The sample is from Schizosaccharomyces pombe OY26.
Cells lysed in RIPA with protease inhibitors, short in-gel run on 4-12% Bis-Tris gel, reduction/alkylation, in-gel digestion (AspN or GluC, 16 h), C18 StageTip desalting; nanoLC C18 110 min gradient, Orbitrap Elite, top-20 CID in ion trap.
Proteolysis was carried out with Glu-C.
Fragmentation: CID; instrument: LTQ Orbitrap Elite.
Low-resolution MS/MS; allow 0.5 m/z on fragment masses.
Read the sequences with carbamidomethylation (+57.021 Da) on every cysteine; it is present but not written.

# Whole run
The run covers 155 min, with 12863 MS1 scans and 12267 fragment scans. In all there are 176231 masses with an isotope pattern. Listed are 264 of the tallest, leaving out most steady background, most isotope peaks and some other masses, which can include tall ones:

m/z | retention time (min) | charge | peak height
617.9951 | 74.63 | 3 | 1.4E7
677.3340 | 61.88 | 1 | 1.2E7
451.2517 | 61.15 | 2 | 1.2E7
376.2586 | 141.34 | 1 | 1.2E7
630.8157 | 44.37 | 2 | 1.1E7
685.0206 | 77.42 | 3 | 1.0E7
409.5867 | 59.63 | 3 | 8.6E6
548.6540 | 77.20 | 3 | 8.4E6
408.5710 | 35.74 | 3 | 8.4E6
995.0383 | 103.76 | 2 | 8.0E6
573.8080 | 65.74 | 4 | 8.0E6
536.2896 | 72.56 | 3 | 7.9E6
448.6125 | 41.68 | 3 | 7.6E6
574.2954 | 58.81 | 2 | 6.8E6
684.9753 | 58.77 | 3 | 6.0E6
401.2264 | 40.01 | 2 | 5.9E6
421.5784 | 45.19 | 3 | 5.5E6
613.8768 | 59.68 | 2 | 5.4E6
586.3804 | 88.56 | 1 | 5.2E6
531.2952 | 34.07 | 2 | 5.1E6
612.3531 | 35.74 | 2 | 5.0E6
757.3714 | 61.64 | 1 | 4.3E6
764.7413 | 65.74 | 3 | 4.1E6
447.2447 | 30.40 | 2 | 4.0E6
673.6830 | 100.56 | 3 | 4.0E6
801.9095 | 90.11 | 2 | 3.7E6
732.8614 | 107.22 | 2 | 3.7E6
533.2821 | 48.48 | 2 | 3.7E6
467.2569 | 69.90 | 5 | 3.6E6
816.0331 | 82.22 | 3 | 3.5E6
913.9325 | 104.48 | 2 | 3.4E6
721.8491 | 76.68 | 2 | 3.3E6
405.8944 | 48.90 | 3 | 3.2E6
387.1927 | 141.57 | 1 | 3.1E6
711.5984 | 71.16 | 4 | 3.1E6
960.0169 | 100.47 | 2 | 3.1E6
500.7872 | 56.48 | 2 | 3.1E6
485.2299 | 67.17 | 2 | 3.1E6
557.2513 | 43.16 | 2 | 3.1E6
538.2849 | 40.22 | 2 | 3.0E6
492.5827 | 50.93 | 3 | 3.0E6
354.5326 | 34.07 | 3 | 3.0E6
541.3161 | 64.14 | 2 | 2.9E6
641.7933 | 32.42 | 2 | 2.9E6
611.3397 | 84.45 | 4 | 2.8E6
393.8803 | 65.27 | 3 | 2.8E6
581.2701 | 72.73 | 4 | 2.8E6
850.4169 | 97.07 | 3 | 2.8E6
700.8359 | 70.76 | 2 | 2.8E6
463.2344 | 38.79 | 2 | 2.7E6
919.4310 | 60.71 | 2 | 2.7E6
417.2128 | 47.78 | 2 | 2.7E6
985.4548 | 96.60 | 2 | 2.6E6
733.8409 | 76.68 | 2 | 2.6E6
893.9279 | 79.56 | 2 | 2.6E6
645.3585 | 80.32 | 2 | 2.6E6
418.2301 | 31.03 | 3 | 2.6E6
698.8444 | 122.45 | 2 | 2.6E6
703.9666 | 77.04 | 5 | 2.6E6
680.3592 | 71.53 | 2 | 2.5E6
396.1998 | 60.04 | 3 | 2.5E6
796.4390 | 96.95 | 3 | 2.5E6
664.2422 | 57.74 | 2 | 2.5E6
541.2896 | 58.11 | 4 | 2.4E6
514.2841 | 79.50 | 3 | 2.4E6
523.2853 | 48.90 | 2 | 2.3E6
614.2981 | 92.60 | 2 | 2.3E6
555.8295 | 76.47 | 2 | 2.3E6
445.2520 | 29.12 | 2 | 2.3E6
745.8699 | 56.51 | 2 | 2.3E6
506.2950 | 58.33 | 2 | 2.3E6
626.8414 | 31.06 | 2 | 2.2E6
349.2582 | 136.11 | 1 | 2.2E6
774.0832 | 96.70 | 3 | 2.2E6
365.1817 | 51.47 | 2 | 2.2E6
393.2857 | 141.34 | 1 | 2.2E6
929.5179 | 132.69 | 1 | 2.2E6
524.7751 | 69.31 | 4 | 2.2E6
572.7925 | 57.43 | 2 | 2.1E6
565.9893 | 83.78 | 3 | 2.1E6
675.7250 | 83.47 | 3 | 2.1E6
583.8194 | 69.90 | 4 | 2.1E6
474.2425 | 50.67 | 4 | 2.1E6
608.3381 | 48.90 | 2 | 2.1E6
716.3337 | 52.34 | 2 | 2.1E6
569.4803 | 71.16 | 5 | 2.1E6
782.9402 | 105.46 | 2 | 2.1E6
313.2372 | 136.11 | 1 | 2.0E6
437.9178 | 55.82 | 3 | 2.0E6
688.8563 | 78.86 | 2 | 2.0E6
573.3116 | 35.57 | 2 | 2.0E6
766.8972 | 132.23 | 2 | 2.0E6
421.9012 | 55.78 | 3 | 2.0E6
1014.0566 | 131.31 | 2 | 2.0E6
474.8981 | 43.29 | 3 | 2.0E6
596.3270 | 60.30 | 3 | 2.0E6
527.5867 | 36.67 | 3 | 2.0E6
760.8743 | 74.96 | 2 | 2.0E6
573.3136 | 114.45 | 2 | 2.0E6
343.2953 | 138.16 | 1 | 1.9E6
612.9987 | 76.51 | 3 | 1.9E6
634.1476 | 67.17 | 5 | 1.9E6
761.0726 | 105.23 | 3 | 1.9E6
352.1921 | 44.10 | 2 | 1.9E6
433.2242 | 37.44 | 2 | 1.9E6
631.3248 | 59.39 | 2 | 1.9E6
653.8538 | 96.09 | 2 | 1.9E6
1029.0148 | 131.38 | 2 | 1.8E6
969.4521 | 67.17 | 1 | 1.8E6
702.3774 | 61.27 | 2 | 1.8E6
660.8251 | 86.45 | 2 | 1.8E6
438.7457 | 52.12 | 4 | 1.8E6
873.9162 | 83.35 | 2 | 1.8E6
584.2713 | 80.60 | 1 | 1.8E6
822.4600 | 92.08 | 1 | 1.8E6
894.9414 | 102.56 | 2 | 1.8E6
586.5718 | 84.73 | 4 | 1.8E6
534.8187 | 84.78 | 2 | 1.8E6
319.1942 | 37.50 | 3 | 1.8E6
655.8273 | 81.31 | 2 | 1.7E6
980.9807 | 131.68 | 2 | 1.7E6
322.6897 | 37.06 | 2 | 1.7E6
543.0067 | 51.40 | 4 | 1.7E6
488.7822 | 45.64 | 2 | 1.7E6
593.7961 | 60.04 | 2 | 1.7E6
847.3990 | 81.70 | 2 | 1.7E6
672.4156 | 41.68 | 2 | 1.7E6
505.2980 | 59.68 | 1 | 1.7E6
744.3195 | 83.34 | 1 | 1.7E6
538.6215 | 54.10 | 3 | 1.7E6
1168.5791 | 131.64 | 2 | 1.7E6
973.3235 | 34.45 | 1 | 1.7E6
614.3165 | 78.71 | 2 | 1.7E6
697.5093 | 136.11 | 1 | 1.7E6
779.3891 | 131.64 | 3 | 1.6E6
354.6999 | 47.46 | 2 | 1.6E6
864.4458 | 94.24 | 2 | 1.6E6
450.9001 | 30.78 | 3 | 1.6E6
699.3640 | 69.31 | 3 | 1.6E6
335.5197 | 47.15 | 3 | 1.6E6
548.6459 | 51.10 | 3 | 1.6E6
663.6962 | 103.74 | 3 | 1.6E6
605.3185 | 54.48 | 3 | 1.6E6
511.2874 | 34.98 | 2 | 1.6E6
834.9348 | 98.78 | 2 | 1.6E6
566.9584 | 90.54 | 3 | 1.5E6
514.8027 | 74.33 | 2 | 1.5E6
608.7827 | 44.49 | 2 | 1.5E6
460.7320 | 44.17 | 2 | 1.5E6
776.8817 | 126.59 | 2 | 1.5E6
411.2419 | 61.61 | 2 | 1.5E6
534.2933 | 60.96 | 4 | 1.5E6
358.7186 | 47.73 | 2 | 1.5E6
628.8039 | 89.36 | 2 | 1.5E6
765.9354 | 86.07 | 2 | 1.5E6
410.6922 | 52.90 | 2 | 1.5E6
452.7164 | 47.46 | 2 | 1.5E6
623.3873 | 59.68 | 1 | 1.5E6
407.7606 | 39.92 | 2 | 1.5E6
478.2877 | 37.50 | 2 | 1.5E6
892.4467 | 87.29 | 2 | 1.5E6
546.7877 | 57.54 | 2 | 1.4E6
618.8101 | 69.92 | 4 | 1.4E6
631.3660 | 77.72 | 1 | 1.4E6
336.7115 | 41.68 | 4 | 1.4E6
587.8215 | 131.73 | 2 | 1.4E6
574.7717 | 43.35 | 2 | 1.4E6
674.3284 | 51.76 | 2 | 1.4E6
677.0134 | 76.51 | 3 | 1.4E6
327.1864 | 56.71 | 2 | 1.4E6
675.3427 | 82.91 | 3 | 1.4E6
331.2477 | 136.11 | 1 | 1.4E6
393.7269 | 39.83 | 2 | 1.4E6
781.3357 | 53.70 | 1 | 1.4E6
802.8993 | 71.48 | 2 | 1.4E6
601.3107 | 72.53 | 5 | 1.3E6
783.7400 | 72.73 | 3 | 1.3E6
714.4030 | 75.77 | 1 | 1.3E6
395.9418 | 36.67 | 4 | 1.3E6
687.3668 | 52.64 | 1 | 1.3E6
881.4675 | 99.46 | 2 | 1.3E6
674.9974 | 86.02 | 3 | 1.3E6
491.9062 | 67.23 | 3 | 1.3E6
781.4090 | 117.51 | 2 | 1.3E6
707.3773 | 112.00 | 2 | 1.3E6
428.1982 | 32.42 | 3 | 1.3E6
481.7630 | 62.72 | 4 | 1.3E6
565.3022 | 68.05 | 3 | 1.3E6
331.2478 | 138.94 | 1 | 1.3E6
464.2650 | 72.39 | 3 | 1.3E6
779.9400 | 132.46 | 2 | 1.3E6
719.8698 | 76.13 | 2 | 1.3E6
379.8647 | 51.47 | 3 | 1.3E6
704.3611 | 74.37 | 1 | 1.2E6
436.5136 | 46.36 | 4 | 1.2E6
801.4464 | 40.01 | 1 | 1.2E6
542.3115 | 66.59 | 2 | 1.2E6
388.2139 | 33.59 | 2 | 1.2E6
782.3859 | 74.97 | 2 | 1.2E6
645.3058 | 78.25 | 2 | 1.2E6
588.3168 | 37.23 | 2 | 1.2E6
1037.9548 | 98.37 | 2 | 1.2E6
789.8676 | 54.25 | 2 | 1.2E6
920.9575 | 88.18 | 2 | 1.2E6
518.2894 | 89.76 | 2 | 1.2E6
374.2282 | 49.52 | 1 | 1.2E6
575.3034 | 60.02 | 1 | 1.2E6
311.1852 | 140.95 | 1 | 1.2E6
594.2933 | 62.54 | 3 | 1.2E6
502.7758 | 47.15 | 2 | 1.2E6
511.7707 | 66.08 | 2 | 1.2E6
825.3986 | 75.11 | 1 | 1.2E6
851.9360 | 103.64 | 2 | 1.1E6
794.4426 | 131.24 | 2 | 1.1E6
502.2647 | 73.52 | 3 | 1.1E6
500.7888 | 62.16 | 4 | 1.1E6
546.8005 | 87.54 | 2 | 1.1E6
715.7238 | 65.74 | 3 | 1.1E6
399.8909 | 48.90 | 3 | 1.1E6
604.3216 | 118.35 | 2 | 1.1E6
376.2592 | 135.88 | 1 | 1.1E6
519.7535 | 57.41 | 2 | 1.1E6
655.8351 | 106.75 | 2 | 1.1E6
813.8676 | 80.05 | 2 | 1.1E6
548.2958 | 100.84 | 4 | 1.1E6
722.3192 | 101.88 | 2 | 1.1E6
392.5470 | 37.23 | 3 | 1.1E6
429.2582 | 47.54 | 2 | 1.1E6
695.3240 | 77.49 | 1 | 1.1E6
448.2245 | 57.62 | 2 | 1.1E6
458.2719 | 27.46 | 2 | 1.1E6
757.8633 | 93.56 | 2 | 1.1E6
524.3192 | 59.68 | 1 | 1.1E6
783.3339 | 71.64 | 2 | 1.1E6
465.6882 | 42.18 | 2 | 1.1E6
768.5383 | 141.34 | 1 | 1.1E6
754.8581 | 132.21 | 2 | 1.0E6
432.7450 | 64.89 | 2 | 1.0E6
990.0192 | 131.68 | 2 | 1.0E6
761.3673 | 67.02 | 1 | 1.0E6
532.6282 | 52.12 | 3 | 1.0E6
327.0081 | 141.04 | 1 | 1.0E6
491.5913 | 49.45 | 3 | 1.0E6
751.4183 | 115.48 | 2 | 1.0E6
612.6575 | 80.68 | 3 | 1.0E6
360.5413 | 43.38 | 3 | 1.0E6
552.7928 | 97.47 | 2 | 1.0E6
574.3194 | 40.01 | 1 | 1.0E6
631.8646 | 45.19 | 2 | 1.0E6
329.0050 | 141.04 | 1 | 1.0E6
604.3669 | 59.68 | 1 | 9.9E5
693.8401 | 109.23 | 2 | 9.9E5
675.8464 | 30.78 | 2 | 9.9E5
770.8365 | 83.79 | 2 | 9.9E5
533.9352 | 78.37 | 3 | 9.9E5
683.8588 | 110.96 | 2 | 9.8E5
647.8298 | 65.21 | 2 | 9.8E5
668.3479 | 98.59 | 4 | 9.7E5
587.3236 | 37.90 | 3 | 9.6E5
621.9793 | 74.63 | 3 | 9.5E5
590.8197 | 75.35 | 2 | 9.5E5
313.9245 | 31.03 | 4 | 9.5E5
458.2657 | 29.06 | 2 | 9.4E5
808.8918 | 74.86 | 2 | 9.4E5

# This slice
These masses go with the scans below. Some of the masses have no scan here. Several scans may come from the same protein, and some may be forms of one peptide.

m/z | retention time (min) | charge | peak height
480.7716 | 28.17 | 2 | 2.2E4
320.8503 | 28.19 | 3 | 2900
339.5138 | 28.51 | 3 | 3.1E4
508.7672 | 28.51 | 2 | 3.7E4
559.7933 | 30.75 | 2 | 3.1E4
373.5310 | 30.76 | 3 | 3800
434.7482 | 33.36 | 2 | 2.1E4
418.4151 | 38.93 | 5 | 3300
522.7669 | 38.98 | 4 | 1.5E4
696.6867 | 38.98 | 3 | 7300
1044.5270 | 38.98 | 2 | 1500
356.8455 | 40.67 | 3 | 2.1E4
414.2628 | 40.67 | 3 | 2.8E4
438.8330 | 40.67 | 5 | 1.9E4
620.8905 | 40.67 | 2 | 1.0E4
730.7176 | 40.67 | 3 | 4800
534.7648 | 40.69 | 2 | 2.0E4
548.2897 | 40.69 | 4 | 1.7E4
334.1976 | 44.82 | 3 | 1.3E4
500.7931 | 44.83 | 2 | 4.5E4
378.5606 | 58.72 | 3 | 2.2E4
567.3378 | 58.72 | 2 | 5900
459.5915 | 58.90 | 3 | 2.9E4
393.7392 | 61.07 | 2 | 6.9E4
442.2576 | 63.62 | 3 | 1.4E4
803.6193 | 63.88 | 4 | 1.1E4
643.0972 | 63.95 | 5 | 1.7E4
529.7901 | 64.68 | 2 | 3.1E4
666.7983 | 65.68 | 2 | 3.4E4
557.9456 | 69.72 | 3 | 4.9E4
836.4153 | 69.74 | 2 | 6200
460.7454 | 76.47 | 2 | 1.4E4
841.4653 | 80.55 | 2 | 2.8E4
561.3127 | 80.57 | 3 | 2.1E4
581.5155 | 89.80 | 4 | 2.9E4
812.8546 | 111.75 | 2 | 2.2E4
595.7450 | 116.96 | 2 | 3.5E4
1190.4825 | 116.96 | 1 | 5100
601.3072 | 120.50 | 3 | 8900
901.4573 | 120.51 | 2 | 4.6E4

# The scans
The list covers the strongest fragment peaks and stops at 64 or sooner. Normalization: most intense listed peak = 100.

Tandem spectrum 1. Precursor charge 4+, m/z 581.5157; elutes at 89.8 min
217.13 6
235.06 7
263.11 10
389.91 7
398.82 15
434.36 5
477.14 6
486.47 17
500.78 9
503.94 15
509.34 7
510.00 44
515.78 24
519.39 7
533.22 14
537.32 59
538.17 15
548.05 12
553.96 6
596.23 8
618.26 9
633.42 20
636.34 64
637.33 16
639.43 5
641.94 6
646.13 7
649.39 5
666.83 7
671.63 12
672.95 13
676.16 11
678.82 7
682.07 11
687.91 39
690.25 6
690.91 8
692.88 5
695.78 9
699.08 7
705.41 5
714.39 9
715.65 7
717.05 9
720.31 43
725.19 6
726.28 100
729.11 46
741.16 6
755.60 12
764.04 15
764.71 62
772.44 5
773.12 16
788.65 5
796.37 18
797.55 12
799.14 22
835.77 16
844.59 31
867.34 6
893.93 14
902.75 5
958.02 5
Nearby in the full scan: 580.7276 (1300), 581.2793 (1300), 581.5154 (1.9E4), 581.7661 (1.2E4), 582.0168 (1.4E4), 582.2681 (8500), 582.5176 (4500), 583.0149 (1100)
Candidate sequences: unknown

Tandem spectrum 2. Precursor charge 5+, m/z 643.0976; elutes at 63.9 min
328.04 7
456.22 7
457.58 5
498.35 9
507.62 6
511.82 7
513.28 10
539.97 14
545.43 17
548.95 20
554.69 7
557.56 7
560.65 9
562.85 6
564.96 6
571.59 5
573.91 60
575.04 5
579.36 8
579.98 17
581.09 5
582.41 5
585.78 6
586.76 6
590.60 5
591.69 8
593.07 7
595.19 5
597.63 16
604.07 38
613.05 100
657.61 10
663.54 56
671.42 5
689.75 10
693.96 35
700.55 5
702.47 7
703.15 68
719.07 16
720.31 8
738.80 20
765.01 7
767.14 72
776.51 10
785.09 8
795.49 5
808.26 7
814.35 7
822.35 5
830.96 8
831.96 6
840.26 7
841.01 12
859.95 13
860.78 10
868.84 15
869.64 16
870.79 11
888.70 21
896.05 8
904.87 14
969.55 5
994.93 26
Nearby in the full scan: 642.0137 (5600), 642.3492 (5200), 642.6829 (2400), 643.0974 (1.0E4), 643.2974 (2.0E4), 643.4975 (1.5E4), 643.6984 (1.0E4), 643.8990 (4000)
Candidate sequences: {"AKKYQTAGFTQPDDQGAEEGPLAHADDHVD": "good"}
From: Mannan polymerase II complex anp1 subunit (anp1, O74745)
Assignments: 498.35 b9++; 545.43 y10++; 548.95 b10++; 579.98 b16+++; 613.05 b11++; 663.54 y19+++; 671.42 y6; 703.15 y13++; 719.07 b13++; 767.14 y15++; 776.51 b14++; 808.26 y7; 830.96 y16++; 859.95 b16-H2O++; 868.84 b16++; 888.70 y17++; 904.87 b17++

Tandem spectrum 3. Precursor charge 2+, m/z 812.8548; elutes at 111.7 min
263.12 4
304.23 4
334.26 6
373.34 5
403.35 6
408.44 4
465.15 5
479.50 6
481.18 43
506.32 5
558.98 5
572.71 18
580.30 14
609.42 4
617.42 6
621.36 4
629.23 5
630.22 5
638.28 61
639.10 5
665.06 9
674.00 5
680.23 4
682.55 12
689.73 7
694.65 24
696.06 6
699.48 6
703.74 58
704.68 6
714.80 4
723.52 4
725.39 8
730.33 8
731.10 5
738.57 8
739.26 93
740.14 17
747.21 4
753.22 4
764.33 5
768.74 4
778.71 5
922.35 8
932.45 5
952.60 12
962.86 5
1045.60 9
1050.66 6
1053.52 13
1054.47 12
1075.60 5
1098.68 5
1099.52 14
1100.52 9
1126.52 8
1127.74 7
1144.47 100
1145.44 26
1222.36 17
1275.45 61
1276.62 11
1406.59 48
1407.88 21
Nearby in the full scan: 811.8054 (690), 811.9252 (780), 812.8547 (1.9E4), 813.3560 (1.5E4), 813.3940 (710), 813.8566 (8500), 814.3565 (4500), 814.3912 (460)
Candidate sequences: {"TMAVGDGANDLVMMAE": "firm"}
From: Probable phosphoserine phosphatase (SPBC3H7.07c, O74382)
Assignments: 304.23 b3; 403.35 b4; 481.18 y4; 580.30 y5; 922.35 y8; 932.45 b10; 1045.60 b11; 1126.52 b12-H2O; 1144.47 b12; 1145.44 b12 M+1; 1222.36 y12; 1275.45 b13; 1276.62 b13 M+1; 1406.59 b14

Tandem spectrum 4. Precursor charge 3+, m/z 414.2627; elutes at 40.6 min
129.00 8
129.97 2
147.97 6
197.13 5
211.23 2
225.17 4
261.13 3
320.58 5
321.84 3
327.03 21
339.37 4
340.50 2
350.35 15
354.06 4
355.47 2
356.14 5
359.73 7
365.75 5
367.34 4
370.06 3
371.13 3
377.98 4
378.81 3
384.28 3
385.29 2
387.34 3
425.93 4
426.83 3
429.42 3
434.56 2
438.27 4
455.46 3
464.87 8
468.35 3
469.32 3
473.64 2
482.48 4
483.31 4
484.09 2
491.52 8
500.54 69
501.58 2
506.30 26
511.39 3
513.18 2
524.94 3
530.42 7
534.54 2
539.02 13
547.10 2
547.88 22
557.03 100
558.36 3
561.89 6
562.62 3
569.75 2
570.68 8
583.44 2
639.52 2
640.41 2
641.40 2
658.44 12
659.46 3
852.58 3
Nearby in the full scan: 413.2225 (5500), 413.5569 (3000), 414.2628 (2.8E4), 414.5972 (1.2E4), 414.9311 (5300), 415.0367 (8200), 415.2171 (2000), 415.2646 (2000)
Candidate sequences: {"KLAAAKQRLLE": "firm"}
From: Uncharacterized protein C713.09 (SPBC713.09, Q9C1W6)
Assignments: 261.13 y2; 384.28 b4; 429.42 y7++; 455.46 b5; 464.87 y8++; 500.54 y9++; 530.42 y4; 557.03 y10++; 583.44 b6; 658.44 y5; 659.46 y5 M+1

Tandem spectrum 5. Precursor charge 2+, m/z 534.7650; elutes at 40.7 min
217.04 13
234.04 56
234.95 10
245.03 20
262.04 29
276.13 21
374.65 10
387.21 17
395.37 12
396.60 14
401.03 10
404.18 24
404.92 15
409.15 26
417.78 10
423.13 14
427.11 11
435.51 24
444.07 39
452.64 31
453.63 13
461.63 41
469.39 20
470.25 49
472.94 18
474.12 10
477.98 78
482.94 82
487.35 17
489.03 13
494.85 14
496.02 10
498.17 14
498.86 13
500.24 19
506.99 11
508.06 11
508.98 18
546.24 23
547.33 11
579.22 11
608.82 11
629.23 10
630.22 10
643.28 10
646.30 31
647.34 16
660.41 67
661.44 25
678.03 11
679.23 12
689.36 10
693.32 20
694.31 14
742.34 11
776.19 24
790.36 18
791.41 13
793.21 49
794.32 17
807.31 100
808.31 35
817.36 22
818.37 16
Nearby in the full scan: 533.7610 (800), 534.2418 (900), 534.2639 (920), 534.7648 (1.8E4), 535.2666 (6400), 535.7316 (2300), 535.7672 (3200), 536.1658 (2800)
Candidate sequences: {"NFNNRFKE": "firm"}
From: Uncharacterized protein C713.09 (SPBC713.09, Q9C1W6)
Assignments: 234.04 a2; 245.03 b2-NH3; 262.04 b2; 276.13 y2; 404.18 y6++; 423.13 y3; 477.98 y7++; 579.22 y4; 629.23 b5-NH3; 646.30 b5; 647.34 b5 M+1; 693.32 y5; 790.36 y6-NH3; 793.21 b6; 794.32 b6 M+1; 807.31 y6; 808.31 y6 M+1

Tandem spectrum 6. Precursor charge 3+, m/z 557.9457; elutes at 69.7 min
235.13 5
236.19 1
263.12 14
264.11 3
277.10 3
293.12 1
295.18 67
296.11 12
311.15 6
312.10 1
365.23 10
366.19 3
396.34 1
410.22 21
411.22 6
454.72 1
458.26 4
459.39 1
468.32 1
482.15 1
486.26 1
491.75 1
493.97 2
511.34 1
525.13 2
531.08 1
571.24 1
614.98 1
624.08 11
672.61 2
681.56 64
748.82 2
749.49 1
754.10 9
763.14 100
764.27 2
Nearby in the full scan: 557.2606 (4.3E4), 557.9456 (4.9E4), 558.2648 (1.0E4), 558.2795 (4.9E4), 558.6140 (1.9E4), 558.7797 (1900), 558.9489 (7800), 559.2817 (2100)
Candidate sequences: {"LKERINDLTYDYE": "firm"}
From: Uncharacterized protein C713.09 (SPBC713.09, Q9C1W6)
Assignments: 311.15 y2; 624.08 b10++; 681.56 b11++; 754.10 b12-H2O++; 763.14 b12++

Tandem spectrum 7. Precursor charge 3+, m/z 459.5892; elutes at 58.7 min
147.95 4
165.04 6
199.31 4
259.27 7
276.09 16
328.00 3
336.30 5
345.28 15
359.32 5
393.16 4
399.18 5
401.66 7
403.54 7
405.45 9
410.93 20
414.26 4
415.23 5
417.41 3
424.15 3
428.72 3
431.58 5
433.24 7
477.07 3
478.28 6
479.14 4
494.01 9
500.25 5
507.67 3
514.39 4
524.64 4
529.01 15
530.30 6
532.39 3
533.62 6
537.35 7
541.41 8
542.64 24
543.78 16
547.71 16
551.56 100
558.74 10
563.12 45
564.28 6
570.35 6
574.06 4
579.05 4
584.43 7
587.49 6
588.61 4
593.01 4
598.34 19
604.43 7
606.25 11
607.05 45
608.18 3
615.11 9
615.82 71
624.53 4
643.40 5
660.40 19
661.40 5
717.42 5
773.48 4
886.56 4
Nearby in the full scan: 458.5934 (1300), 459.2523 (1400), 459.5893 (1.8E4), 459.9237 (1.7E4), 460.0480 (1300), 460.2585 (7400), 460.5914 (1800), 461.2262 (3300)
Candidate sequences: {"FQSKLLIRENE": "firm"}
From: Uncharacterized protein C713.09 (SPBC713.09, Q9C1W6)
Assignments: 276.09 b2; 345.28 b3-H2O; 359.32 b6++; 410.93 y10+++ or b10+++; 494.01 b8++; 542.64 y9-H2O++; 551.56 y9++; 558.74 b9++; 604.43 b5; 615.82 y10++ or b10++; 660.40 y5; 661.40 y5 M+1; 717.42 b6; 773.48 y6; 886.56 y7

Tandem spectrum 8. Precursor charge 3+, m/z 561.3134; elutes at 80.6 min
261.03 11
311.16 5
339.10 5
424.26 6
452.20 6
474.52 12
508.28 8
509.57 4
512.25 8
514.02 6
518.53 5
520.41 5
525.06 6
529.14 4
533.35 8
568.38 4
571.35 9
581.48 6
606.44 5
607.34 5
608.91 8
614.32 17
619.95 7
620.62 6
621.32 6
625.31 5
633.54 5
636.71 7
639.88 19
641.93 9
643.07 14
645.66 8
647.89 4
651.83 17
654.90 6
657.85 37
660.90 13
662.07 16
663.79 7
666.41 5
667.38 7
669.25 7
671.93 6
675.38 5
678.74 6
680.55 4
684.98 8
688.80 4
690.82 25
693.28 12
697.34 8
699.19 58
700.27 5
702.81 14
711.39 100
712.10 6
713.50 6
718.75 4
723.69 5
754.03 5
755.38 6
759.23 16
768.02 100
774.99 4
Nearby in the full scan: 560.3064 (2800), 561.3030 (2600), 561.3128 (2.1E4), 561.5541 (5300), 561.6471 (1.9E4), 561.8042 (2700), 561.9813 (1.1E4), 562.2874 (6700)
Candidate sequences: {"VNAAIVVSSNRPNVLE": "firm"}
From: Probable phosphoserine phosphatase (SPBC3H7.07c, O74382)
Assignments: 261.03 y2; 474.52 y4; 568.38 b6; 571.35 y5; 662.07 b13++; 667.38 b7; 699.19 y13++; 711.39 b14++; 759.23 b15-H2O++; 768.02 b15++

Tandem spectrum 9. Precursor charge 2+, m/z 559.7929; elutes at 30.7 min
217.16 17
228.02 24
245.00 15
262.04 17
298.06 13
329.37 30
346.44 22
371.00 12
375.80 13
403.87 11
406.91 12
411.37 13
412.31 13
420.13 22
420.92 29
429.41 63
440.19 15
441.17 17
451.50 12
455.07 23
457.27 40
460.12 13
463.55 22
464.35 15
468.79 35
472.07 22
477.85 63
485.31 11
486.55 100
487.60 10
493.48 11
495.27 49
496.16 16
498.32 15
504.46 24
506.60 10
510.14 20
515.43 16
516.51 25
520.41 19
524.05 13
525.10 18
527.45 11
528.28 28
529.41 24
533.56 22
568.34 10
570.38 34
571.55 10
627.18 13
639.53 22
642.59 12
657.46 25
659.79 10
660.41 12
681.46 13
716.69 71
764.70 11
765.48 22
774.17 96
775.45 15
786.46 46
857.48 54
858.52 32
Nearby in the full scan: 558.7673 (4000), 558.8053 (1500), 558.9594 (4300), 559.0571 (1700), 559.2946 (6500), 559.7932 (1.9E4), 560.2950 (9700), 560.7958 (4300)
Candidate sequences: {"RATKLSEANE": "firm"}
From: Uncharacterized protein C713.09 (SPBC713.09, Q9C1W6)
Assignments: 228.02 b2; 262.04 y2; 429.41 b8++; 440.19 b4-NH3; 457.27 b4; 486.55 b9++; 570.38 b5; 571.55 b5 M+1; 657.46 b6; 786.46 b7; 857.48 b8; 858.52 b8 M+1

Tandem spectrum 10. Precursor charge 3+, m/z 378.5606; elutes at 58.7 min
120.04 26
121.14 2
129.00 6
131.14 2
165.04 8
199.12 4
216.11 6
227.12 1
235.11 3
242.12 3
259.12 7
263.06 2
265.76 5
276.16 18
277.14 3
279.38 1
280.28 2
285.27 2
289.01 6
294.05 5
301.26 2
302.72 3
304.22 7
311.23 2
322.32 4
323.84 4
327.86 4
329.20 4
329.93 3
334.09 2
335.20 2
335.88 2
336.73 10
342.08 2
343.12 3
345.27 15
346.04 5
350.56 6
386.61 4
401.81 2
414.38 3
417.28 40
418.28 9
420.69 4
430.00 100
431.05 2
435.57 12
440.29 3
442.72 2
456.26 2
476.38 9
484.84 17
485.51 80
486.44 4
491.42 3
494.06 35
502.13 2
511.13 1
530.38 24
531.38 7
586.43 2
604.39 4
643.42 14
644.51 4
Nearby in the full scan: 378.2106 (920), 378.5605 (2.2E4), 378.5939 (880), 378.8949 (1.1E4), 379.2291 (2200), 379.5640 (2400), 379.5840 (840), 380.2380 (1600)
Compared with scan 7, the neutral mass is about 243.09 Da lighter. The peaks in common include that scan's b2 and b5. Moved by the same mass, divided by the ion's charge: scan 7's y5 to 417.28 (y3 here), y6 to 530.38 (y4 here), y7 to 643.42 (y5 here), y9++ to 430.00 (y7++ here).
Candidate sequences: {"FQSKLLIRE": "firm"}
From: Uncharacterized protein C713.09 (SPBC713.09, Q9C1W6)
Assignments: 120.04 imm. F; 259.12 b2-NH3; 265.76 y4++; 276.16 b2; 302.72 b5++; 304.22 y2; 322.32 y5++; 345.27 b3-H2O; 417.28 y3; 418.28 y3 M+1; 430.00 y7++; 484.84 b8-H2O++ or y8-H2O++; 491.42 b4; 494.06 y8++ or b8++; 530.38 y4; 531.38 y4 M+1; 604.39 b5; 643.42 y5; 644.51 y5 M+1

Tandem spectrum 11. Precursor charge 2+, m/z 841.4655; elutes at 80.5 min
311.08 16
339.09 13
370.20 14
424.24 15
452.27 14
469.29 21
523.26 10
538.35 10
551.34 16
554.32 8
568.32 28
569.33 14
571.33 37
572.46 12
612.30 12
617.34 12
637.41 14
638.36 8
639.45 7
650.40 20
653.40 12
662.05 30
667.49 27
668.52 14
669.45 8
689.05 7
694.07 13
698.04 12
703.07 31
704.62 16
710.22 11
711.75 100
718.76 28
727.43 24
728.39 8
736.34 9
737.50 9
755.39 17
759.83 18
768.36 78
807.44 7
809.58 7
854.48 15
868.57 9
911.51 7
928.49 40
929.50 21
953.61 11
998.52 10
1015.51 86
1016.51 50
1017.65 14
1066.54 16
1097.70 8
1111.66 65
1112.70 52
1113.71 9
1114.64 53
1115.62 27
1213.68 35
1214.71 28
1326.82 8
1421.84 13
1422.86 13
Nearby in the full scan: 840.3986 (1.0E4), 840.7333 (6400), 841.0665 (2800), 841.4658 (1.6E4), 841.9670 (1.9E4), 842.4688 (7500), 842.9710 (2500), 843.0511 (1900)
Same neutral mass as scan 8, in a different charge state and at about the same time. Shared peaks include scan 8's b6, b7, b13++, b14++ and y5.
Candidate sequences: {"VNAAIVVSSNRPNVLE": "firm"}
From: Probable phosphoserine phosphatase (SPBC3H7.07c, O74382)
Assignments: 339.09 b4-NH3; 452.27 b5-NH3; 469.29 b5; 551.34 b6-NH3; 554.32 y5-NH3; 568.32 b6; 569.33 b6 M+1; 571.33 y5; 572.46 y5 M+1; 650.40 b7-NH3; 662.05 b13++; 667.49 b7; 668.52 b7 M+1; 711.75 b14++; 727.43 y6; 728.39 y6 M+1; 911.51 y8-NH3; 928.49 y8; 929.50 y8 M+1; 998.52 y9-NH3; 1015.51 y9; 1016.51 y9 M+1; 1097.70 y10-NH3; 1111.66 b11; 1112.70 b11 M+1; 1114.64 y10; 1115.62 y10 M+1; 1213.68 y11; 1214.71 y11 M+1; 1326.82 y12; 1421.84 b14; 1422.86 b14 M+1

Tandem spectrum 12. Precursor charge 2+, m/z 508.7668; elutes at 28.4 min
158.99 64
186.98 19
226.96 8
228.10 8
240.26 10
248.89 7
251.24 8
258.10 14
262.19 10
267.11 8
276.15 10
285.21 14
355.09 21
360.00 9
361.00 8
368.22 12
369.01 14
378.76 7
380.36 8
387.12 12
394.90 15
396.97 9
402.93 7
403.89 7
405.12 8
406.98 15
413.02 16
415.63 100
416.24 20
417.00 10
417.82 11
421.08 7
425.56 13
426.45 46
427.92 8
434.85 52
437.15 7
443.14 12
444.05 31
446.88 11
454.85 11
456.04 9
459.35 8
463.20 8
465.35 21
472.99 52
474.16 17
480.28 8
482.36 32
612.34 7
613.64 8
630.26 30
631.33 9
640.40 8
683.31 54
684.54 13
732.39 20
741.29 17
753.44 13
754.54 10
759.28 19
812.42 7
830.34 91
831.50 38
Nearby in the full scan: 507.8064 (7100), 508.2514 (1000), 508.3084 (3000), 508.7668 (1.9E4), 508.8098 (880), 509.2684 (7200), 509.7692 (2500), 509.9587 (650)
Candidate sequences: {"SVAEKPEKE": "firm"}
From: Uncharacterized protein C713.09 (SPBC713.09, Q9C1W6)
Assignments: 158.99 a2; 186.98 b2; 258.10 b3; 276.15 y2; 369.01 b4-H2O; 380.36 y6++; 387.12 b4; 405.12 y3; 415.63 y7++; 465.35 y8++; 630.26 y5; 631.33 y5 M+1; 741.29 b7; 759.28 y6; 812.42 y7-H2O; 830.34 y7; 831.50 y7 M+1

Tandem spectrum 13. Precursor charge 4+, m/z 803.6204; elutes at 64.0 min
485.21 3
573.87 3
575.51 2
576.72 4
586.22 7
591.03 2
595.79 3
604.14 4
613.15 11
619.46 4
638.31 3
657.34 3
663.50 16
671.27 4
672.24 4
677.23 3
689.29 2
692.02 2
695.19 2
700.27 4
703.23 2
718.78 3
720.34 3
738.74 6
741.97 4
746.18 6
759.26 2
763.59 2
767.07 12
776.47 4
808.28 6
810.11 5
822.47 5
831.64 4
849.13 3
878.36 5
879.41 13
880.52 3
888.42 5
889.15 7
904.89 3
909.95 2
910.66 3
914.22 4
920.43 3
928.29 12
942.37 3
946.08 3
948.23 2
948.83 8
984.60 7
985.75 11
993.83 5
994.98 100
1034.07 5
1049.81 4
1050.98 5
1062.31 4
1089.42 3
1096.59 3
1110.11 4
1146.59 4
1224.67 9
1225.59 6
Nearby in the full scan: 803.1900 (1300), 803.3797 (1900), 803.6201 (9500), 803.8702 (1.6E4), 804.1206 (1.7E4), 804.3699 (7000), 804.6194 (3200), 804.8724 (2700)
The same neutral mass as scan 2, in a different charge state and at about the same time. Recurring here: scan 2's b11++, y6, y7, y15++ and y19+++.
Candidate sequences: {"AKKYQTAGFTQPDDQGAEEGPLAHADDHVD": "firm"}
From: Mannan polymerase II complex anp1 subunit (anp1, O74745)
Assignments: 485.21 y4; 613.15 b11++; 619.46 b5; 663.50 y19+++; 671.27 y6; 720.34 b6; 767.07 y15++; 808.28 y7; 879.41 y8; 880.52 y8 M+1; 985.75 y19-H2O++ or y19-NH3++; 1089.42 y10; 1096.59 b10; 1146.59 y11; 1224.67 b11; 1225.59 b11 M+1

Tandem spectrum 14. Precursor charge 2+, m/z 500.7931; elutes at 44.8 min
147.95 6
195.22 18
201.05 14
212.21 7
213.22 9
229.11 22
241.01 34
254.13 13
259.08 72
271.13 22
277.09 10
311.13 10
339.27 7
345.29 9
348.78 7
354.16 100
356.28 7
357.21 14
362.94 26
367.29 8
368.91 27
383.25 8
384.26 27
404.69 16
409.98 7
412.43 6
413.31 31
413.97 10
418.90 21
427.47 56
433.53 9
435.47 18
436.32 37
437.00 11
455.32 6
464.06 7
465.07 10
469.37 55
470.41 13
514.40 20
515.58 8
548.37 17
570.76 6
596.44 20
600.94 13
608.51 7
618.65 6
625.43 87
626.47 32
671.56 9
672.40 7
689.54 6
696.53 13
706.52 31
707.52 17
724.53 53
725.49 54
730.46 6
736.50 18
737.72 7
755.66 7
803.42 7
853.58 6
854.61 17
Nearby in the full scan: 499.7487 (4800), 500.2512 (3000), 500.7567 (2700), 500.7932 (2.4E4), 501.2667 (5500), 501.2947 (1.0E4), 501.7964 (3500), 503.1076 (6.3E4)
Candidate sequences: {"NRLLKVEE": "firm"}
From: Uncharacterized protein C713.09 (SPBC713.09, Q9C1W6)
Assignments: 147.95 y1; 254.13 b2-NH3; 271.13 b2; 277.09 y2; 356.28 a3; 362.94 b6++; 367.29 b3-NH3; 384.26 b3; 427.47 b7++; 608.51 b5-NH3; 625.43 b5; 626.47 b5 M+1; 706.52 b6-H2O; 724.53 b6; 730.46 y6; 853.58 b7

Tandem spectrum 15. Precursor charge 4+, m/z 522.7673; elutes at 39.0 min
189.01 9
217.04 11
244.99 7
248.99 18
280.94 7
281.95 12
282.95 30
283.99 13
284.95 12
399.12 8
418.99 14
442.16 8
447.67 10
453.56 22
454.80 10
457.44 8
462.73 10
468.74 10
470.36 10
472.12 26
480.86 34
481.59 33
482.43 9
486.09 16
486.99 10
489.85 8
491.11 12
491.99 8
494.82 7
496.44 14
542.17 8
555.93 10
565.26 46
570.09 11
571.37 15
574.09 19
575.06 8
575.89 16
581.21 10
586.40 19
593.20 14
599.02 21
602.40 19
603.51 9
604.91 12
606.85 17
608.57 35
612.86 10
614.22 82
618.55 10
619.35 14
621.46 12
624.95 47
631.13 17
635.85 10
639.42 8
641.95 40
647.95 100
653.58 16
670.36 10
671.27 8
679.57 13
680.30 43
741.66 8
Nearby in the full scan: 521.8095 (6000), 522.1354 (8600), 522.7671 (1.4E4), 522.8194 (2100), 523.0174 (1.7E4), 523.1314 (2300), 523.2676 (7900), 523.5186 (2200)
Candidate sequences: {"SEDKAAKPDGEIKKNVETE": "firm"}
From: Uncharacterized protein C713.09 (SPBC713.09, Q9C1W6)
Assignments: 189.01 a2; 217.04 b2; 248.99 y2; 442.16 b4-H2O; 457.44 b13+++; 480.86 y8++; 602.40 b6; 603.51 b6 M+1; 614.22 b17+++; 621.46 b12++; 624.95 y17+++; 647.95 b18+++; 680.30 y12++

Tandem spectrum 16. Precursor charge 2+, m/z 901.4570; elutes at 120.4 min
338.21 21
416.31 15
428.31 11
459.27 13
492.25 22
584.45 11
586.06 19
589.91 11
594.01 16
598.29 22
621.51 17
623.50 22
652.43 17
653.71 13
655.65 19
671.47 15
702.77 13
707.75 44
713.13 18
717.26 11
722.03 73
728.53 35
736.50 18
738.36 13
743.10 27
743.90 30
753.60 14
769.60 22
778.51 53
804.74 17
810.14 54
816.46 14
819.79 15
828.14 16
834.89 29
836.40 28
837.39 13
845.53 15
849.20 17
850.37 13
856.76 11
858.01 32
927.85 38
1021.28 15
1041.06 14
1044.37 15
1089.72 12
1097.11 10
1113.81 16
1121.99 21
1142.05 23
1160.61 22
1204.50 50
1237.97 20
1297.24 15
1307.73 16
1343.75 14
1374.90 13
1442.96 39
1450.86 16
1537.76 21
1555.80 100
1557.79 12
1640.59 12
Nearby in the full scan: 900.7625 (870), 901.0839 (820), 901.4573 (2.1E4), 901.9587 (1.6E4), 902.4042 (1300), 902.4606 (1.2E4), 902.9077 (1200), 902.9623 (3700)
Candidate sequences: {"TALQLADTLGEDDVIVE": "good"}
From: Mannan polymerase II complex anp1 subunit (anp1, O74745)
Assignments: 459.27 y4; 598.29 b6; 1089.72 y10; 1204.50 y11; 1343.75 b13; 1442.96 b14; 1537.76 b15-H2O; 1555.80 b15

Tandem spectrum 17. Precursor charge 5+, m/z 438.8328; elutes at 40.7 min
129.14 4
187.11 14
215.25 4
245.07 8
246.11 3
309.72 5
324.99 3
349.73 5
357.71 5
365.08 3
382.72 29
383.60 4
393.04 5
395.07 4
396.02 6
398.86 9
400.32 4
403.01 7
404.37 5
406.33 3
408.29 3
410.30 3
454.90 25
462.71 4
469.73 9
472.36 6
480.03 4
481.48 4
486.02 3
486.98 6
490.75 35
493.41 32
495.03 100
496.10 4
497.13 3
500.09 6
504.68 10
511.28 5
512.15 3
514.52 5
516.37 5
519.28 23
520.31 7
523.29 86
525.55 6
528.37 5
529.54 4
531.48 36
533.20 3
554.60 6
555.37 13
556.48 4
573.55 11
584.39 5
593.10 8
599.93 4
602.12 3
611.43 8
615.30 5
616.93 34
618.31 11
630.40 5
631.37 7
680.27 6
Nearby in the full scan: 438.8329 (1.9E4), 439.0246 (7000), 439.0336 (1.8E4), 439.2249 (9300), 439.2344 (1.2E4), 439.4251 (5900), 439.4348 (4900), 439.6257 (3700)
Candidate sequences: {"TLKANADDSEGKQTLVSKRE": "firm"}
From: Uncharacterized protein C713.09 (SPBC713.09, Q9C1W6)
Assignments: 187.11 a2; 215.25 b2; 382.72 y10+++; 454.90 y12+++; 493.41 y13+++; 519.28 y4; 520.31 y4 M+1; 523.29 b10++; 528.37 b5; 531.48 y14+++; 555.37 y15+++; 573.55 y10++; 616.93 y17+++; 618.31 y5

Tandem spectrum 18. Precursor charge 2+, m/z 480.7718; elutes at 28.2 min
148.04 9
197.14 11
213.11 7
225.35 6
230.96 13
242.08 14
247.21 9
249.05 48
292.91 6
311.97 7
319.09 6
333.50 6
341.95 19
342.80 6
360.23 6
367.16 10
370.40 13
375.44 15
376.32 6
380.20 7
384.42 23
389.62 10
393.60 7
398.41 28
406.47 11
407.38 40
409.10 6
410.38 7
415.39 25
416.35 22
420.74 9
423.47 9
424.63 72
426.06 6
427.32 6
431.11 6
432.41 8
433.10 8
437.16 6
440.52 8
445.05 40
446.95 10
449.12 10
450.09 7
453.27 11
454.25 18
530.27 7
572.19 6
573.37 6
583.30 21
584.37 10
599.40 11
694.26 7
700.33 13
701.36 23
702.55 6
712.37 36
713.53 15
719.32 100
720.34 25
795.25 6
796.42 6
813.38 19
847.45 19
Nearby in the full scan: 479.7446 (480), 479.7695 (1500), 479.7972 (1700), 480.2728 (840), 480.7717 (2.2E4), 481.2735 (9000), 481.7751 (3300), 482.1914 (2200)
Candidate sequences: {"IKKNVETE": "good"}
From: Uncharacterized protein C713.09 (SPBC713.09, Q9C1W6)
Assignments: 148.04 y1; 242.08 b2; 249.05 y2; 407.38 b7++; 424.63 y7++; 583.30 b5; 584.37 b5 M+1; 712.37 b6; 713.53 b6 M+1; 719.32 y6; 720.34 y6 M+1; 796.42 b7-NH3; 813.38 b7; 847.45 y7

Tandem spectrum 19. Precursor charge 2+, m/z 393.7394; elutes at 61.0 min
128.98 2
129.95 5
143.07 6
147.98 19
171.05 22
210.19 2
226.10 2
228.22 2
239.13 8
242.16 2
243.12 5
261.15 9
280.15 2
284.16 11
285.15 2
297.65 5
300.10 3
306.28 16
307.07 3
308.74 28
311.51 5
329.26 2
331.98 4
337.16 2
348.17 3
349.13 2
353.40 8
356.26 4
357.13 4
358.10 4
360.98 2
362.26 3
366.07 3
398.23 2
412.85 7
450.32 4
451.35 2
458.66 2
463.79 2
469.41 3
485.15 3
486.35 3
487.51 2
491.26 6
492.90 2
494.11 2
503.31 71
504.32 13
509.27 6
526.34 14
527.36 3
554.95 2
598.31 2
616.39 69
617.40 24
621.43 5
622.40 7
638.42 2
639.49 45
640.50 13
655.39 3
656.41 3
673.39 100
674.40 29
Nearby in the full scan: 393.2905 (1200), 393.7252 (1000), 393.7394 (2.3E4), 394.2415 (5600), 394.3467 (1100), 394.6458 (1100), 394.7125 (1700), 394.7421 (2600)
Candidate sequences: {"LGLNKLE": "good"}
From: Probable phosphoserine phosphatase (SPBC3H7.07c, O74382)
Assignments: 143.07 a2; 147.98 y1; 171.05 b2; 261.15 y2; 284.16 b3; 308.74 y5++; 398.23 b4; 503.31 y4; 504.32 y4 M+1; 509.27 b5-NH3; 526.34 b5; 527.36 b5 M+1; 616.39 y5; 617.40 y5 M+1; 621.43 b6-H2O; 622.40 b6-NH3; 639.49 b6; 640.50 b6 M+1; 655.39 y6-H2O; 656.41 y6-NH3; 673.39 y6; 674.40 y6 M+1

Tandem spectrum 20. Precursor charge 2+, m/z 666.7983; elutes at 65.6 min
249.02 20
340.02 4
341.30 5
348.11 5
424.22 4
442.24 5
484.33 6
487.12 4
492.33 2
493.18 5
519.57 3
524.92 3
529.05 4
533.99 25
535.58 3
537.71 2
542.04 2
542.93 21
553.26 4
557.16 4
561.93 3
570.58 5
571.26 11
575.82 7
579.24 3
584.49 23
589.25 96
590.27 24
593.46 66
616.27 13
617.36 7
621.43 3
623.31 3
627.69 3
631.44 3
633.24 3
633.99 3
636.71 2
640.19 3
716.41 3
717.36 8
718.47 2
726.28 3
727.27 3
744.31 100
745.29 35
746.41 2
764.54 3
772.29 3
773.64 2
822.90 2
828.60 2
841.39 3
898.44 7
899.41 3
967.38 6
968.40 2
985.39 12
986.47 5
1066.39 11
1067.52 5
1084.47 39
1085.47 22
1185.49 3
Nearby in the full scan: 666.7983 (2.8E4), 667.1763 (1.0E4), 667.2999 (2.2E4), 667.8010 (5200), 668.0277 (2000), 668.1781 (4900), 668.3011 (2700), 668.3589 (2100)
Candidate sequences: {"AMHFEQPGSVTE": "firm"}
From: Uncharacterized protein C713.09 (SPBC713.09, Q9C1W6)
Assignments: 249.02 y2; 348.11 y3; 487.12 b4; 492.33 y5; 542.93 b10++; 571.26 y6-H2O; 584.49 b11-H2O++; 589.25 y6; 590.27 y6 M+1; 593.46 b11++; 616.27 b5; 617.36 b5 M+1; 717.36 y7; 718.47 y7 M+1; 726.28 b6-H2O; 727.27 b6-NH3; 744.31 b6; 745.29 b6 M+1; 841.39 b7; 898.44 b8; 899.41 b8 M+1; 967.38 b9-H2O; 985.39 b9; 986.47 b9 M+1; 1066.39 b10-H2O; 1084.47 b10; 1085.47 b10 M+1; 1185.49 b11

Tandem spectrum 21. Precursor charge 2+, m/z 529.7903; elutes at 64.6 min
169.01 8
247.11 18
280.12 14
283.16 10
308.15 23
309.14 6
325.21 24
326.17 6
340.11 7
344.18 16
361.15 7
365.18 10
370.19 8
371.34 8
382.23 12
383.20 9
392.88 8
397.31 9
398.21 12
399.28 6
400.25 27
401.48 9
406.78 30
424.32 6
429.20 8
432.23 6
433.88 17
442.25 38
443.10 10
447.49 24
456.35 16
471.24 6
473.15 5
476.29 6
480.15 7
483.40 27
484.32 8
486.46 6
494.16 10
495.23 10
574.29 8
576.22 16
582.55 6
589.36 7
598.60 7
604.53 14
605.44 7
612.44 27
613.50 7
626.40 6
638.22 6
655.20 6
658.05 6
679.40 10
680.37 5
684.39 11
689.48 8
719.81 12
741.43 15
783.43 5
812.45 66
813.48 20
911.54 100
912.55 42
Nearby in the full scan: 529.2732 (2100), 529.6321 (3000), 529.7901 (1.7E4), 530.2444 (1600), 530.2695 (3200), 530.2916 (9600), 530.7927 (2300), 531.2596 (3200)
Candidate sequences: {"KQLLEEAVE": "firm"}
From: Uncharacterized protein C713.09 (SPBC713.09, Q9C1W6)
Assignments: 247.11 y2; 370.19 b3; 406.78 b7++; 429.20 y4-H2O; 483.40 b4; 484.32 b4 M+1; 576.22 y5; 612.44 b5; 613.50 b5 M+1; 689.48 y6; 741.43 b6; 812.45 b7; 813.48 b7 M+1; 911.54 b8; 912.55 b8 M+1

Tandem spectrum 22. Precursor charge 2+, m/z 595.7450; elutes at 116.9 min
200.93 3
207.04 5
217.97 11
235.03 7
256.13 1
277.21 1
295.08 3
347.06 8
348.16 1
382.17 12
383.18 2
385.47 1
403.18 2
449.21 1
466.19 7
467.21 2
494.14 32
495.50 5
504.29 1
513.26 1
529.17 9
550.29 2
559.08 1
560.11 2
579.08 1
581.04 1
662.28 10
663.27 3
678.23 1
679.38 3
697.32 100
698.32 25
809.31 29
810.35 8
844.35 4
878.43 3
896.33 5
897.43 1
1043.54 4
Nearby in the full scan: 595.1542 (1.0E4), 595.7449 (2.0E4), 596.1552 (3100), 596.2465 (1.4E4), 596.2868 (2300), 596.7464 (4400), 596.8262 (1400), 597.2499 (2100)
Candidate sequences: {"GCEFPAFSFE": "firm"}
From: Mannan polymerase II complex anp1 subunit (anp1, O74745)
Assignments: 217.97 b2; 295.08 y2; 347.06 b3; 382.17 y3; 383.18 y3 M+1; 466.19 a4; 494.14 b4; 529.17 y4; 662.28 b6; 663.27 b6 M+1; 679.38 y6-H2O; 697.32 y6; 698.32 y6 M+1; 809.31 b7; 810.35 b7 M+1; 844.35 y7; 878.43 b8-H2O; 896.33 b8; 897.43 b8 M+1; 1043.54 b9

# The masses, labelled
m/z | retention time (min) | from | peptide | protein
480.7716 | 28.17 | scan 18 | IKKNVETE | SPBC713.09
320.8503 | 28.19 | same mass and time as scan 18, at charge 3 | IKKNVETE | SPBC713.09
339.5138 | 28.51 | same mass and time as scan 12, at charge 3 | SVAEKPEKE | SPBC713.09
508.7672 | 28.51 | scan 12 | SVAEKPEKE | SPBC713.09
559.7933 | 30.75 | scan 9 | RATKLSEANE | SPBC713.09
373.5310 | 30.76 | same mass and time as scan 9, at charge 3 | RATKLSEANE | SPBC713.09
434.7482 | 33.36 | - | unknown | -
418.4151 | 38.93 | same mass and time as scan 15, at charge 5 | SEDKAAKPDGEIKKNVETE | SPBC713.09
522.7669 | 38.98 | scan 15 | SEDKAAKPDGEIKKNVETE | SPBC713.09
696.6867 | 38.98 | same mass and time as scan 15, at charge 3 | SEDKAAKPDGEIKKNVETE | SPBC713.09
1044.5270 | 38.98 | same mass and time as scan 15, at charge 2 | SEDKAAKPDGEIKKNVETE | SPBC713.09
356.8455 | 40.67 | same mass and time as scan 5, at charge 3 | NFNNRFKE | SPBC713.09
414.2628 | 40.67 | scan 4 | KLAAAKQRLLE | SPBC713.09
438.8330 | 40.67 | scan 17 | TLKANADDSEGKQTLVSKRE | SPBC713.09
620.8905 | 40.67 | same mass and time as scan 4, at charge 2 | KLAAAKQRLLE | SPBC713.09
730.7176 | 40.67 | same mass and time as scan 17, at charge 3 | TLKANADDSEGKQTLVSKRE | SPBC713.09
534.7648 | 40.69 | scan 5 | NFNNRFKE | SPBC713.09
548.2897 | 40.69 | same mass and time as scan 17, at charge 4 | TLKANADDSEGKQTLVSKRE | SPBC713.09
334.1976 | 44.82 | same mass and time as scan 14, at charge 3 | NRLLKVEE | SPBC713.09
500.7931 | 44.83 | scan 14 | NRLLKVEE | SPBC713.09
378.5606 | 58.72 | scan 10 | FQSKLLIRE | SPBC713.09
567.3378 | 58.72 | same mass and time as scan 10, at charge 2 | FQSKLLIRE | SPBC713.09
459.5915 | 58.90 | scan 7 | FQSKLLIRENE | SPBC713.09
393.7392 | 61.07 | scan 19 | LGLNKLE | SPBC3H7.07c
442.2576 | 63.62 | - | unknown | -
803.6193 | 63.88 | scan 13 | AKKYQTAGFTQPDDQGAEEGPLAHADDHVD | anp1
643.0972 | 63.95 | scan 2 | AKKYQTAGFTQPDDQGAEEGPLAHADDHVD | anp1
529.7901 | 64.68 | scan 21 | KQLLEEAVE | SPBC713.09
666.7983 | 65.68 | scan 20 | AMHFEQPGSVTE | SPBC713.09
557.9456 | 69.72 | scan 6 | LKERINDLTYDYE | SPBC713.09
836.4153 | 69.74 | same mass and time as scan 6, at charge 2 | LKERINDLTYDYE | SPBC713.09
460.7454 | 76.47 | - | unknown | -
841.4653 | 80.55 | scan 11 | VNAAIVVSSNRPNVLE | SPBC3H7.07c
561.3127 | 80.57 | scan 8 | VNAAIVVSSNRPNVLE | SPBC3H7.07c
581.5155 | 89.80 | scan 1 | unknown | -
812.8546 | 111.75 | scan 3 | TMAVGDGANDLVMMAE | SPBC3H7.07c
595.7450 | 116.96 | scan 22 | GCEFPAFSFE | anp1
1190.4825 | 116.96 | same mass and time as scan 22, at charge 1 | GCEFPAFSFE | anp1
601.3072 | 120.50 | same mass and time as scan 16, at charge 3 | TALQLADTLGEDDVIVE | anp1
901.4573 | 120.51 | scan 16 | TALQLADTLGEDDVIVE | anp1

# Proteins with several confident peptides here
- Scans 2, 13, 16 and 22: 3 peptides of Mannan polymerase II complex anp1 subunit (anp1, O74745). These scans cover residues 271-287, 333-342 and 401-430 of its 430 residues.
- Scans 3, 8, 11 and 19: 3 peptides of Probable phosphoserine phosphatase (SPBC3H7.07c, O74382). These scans cover residues 2-17 and 228-250 of its 298 residues.
- Scans 4, 5, 6, 7, 9, 10, 12, 14, 15, 17, 18, 20 and 21: 13 peptides of Uncharacterized protein C713.09 (SPBC713.09, Q9C1W6). These scans cover residues 7-17, 102-110, 117-135, 170-202, 208-218, 242-249, 257-274, 321-329 and 350-361 of its 395 residues.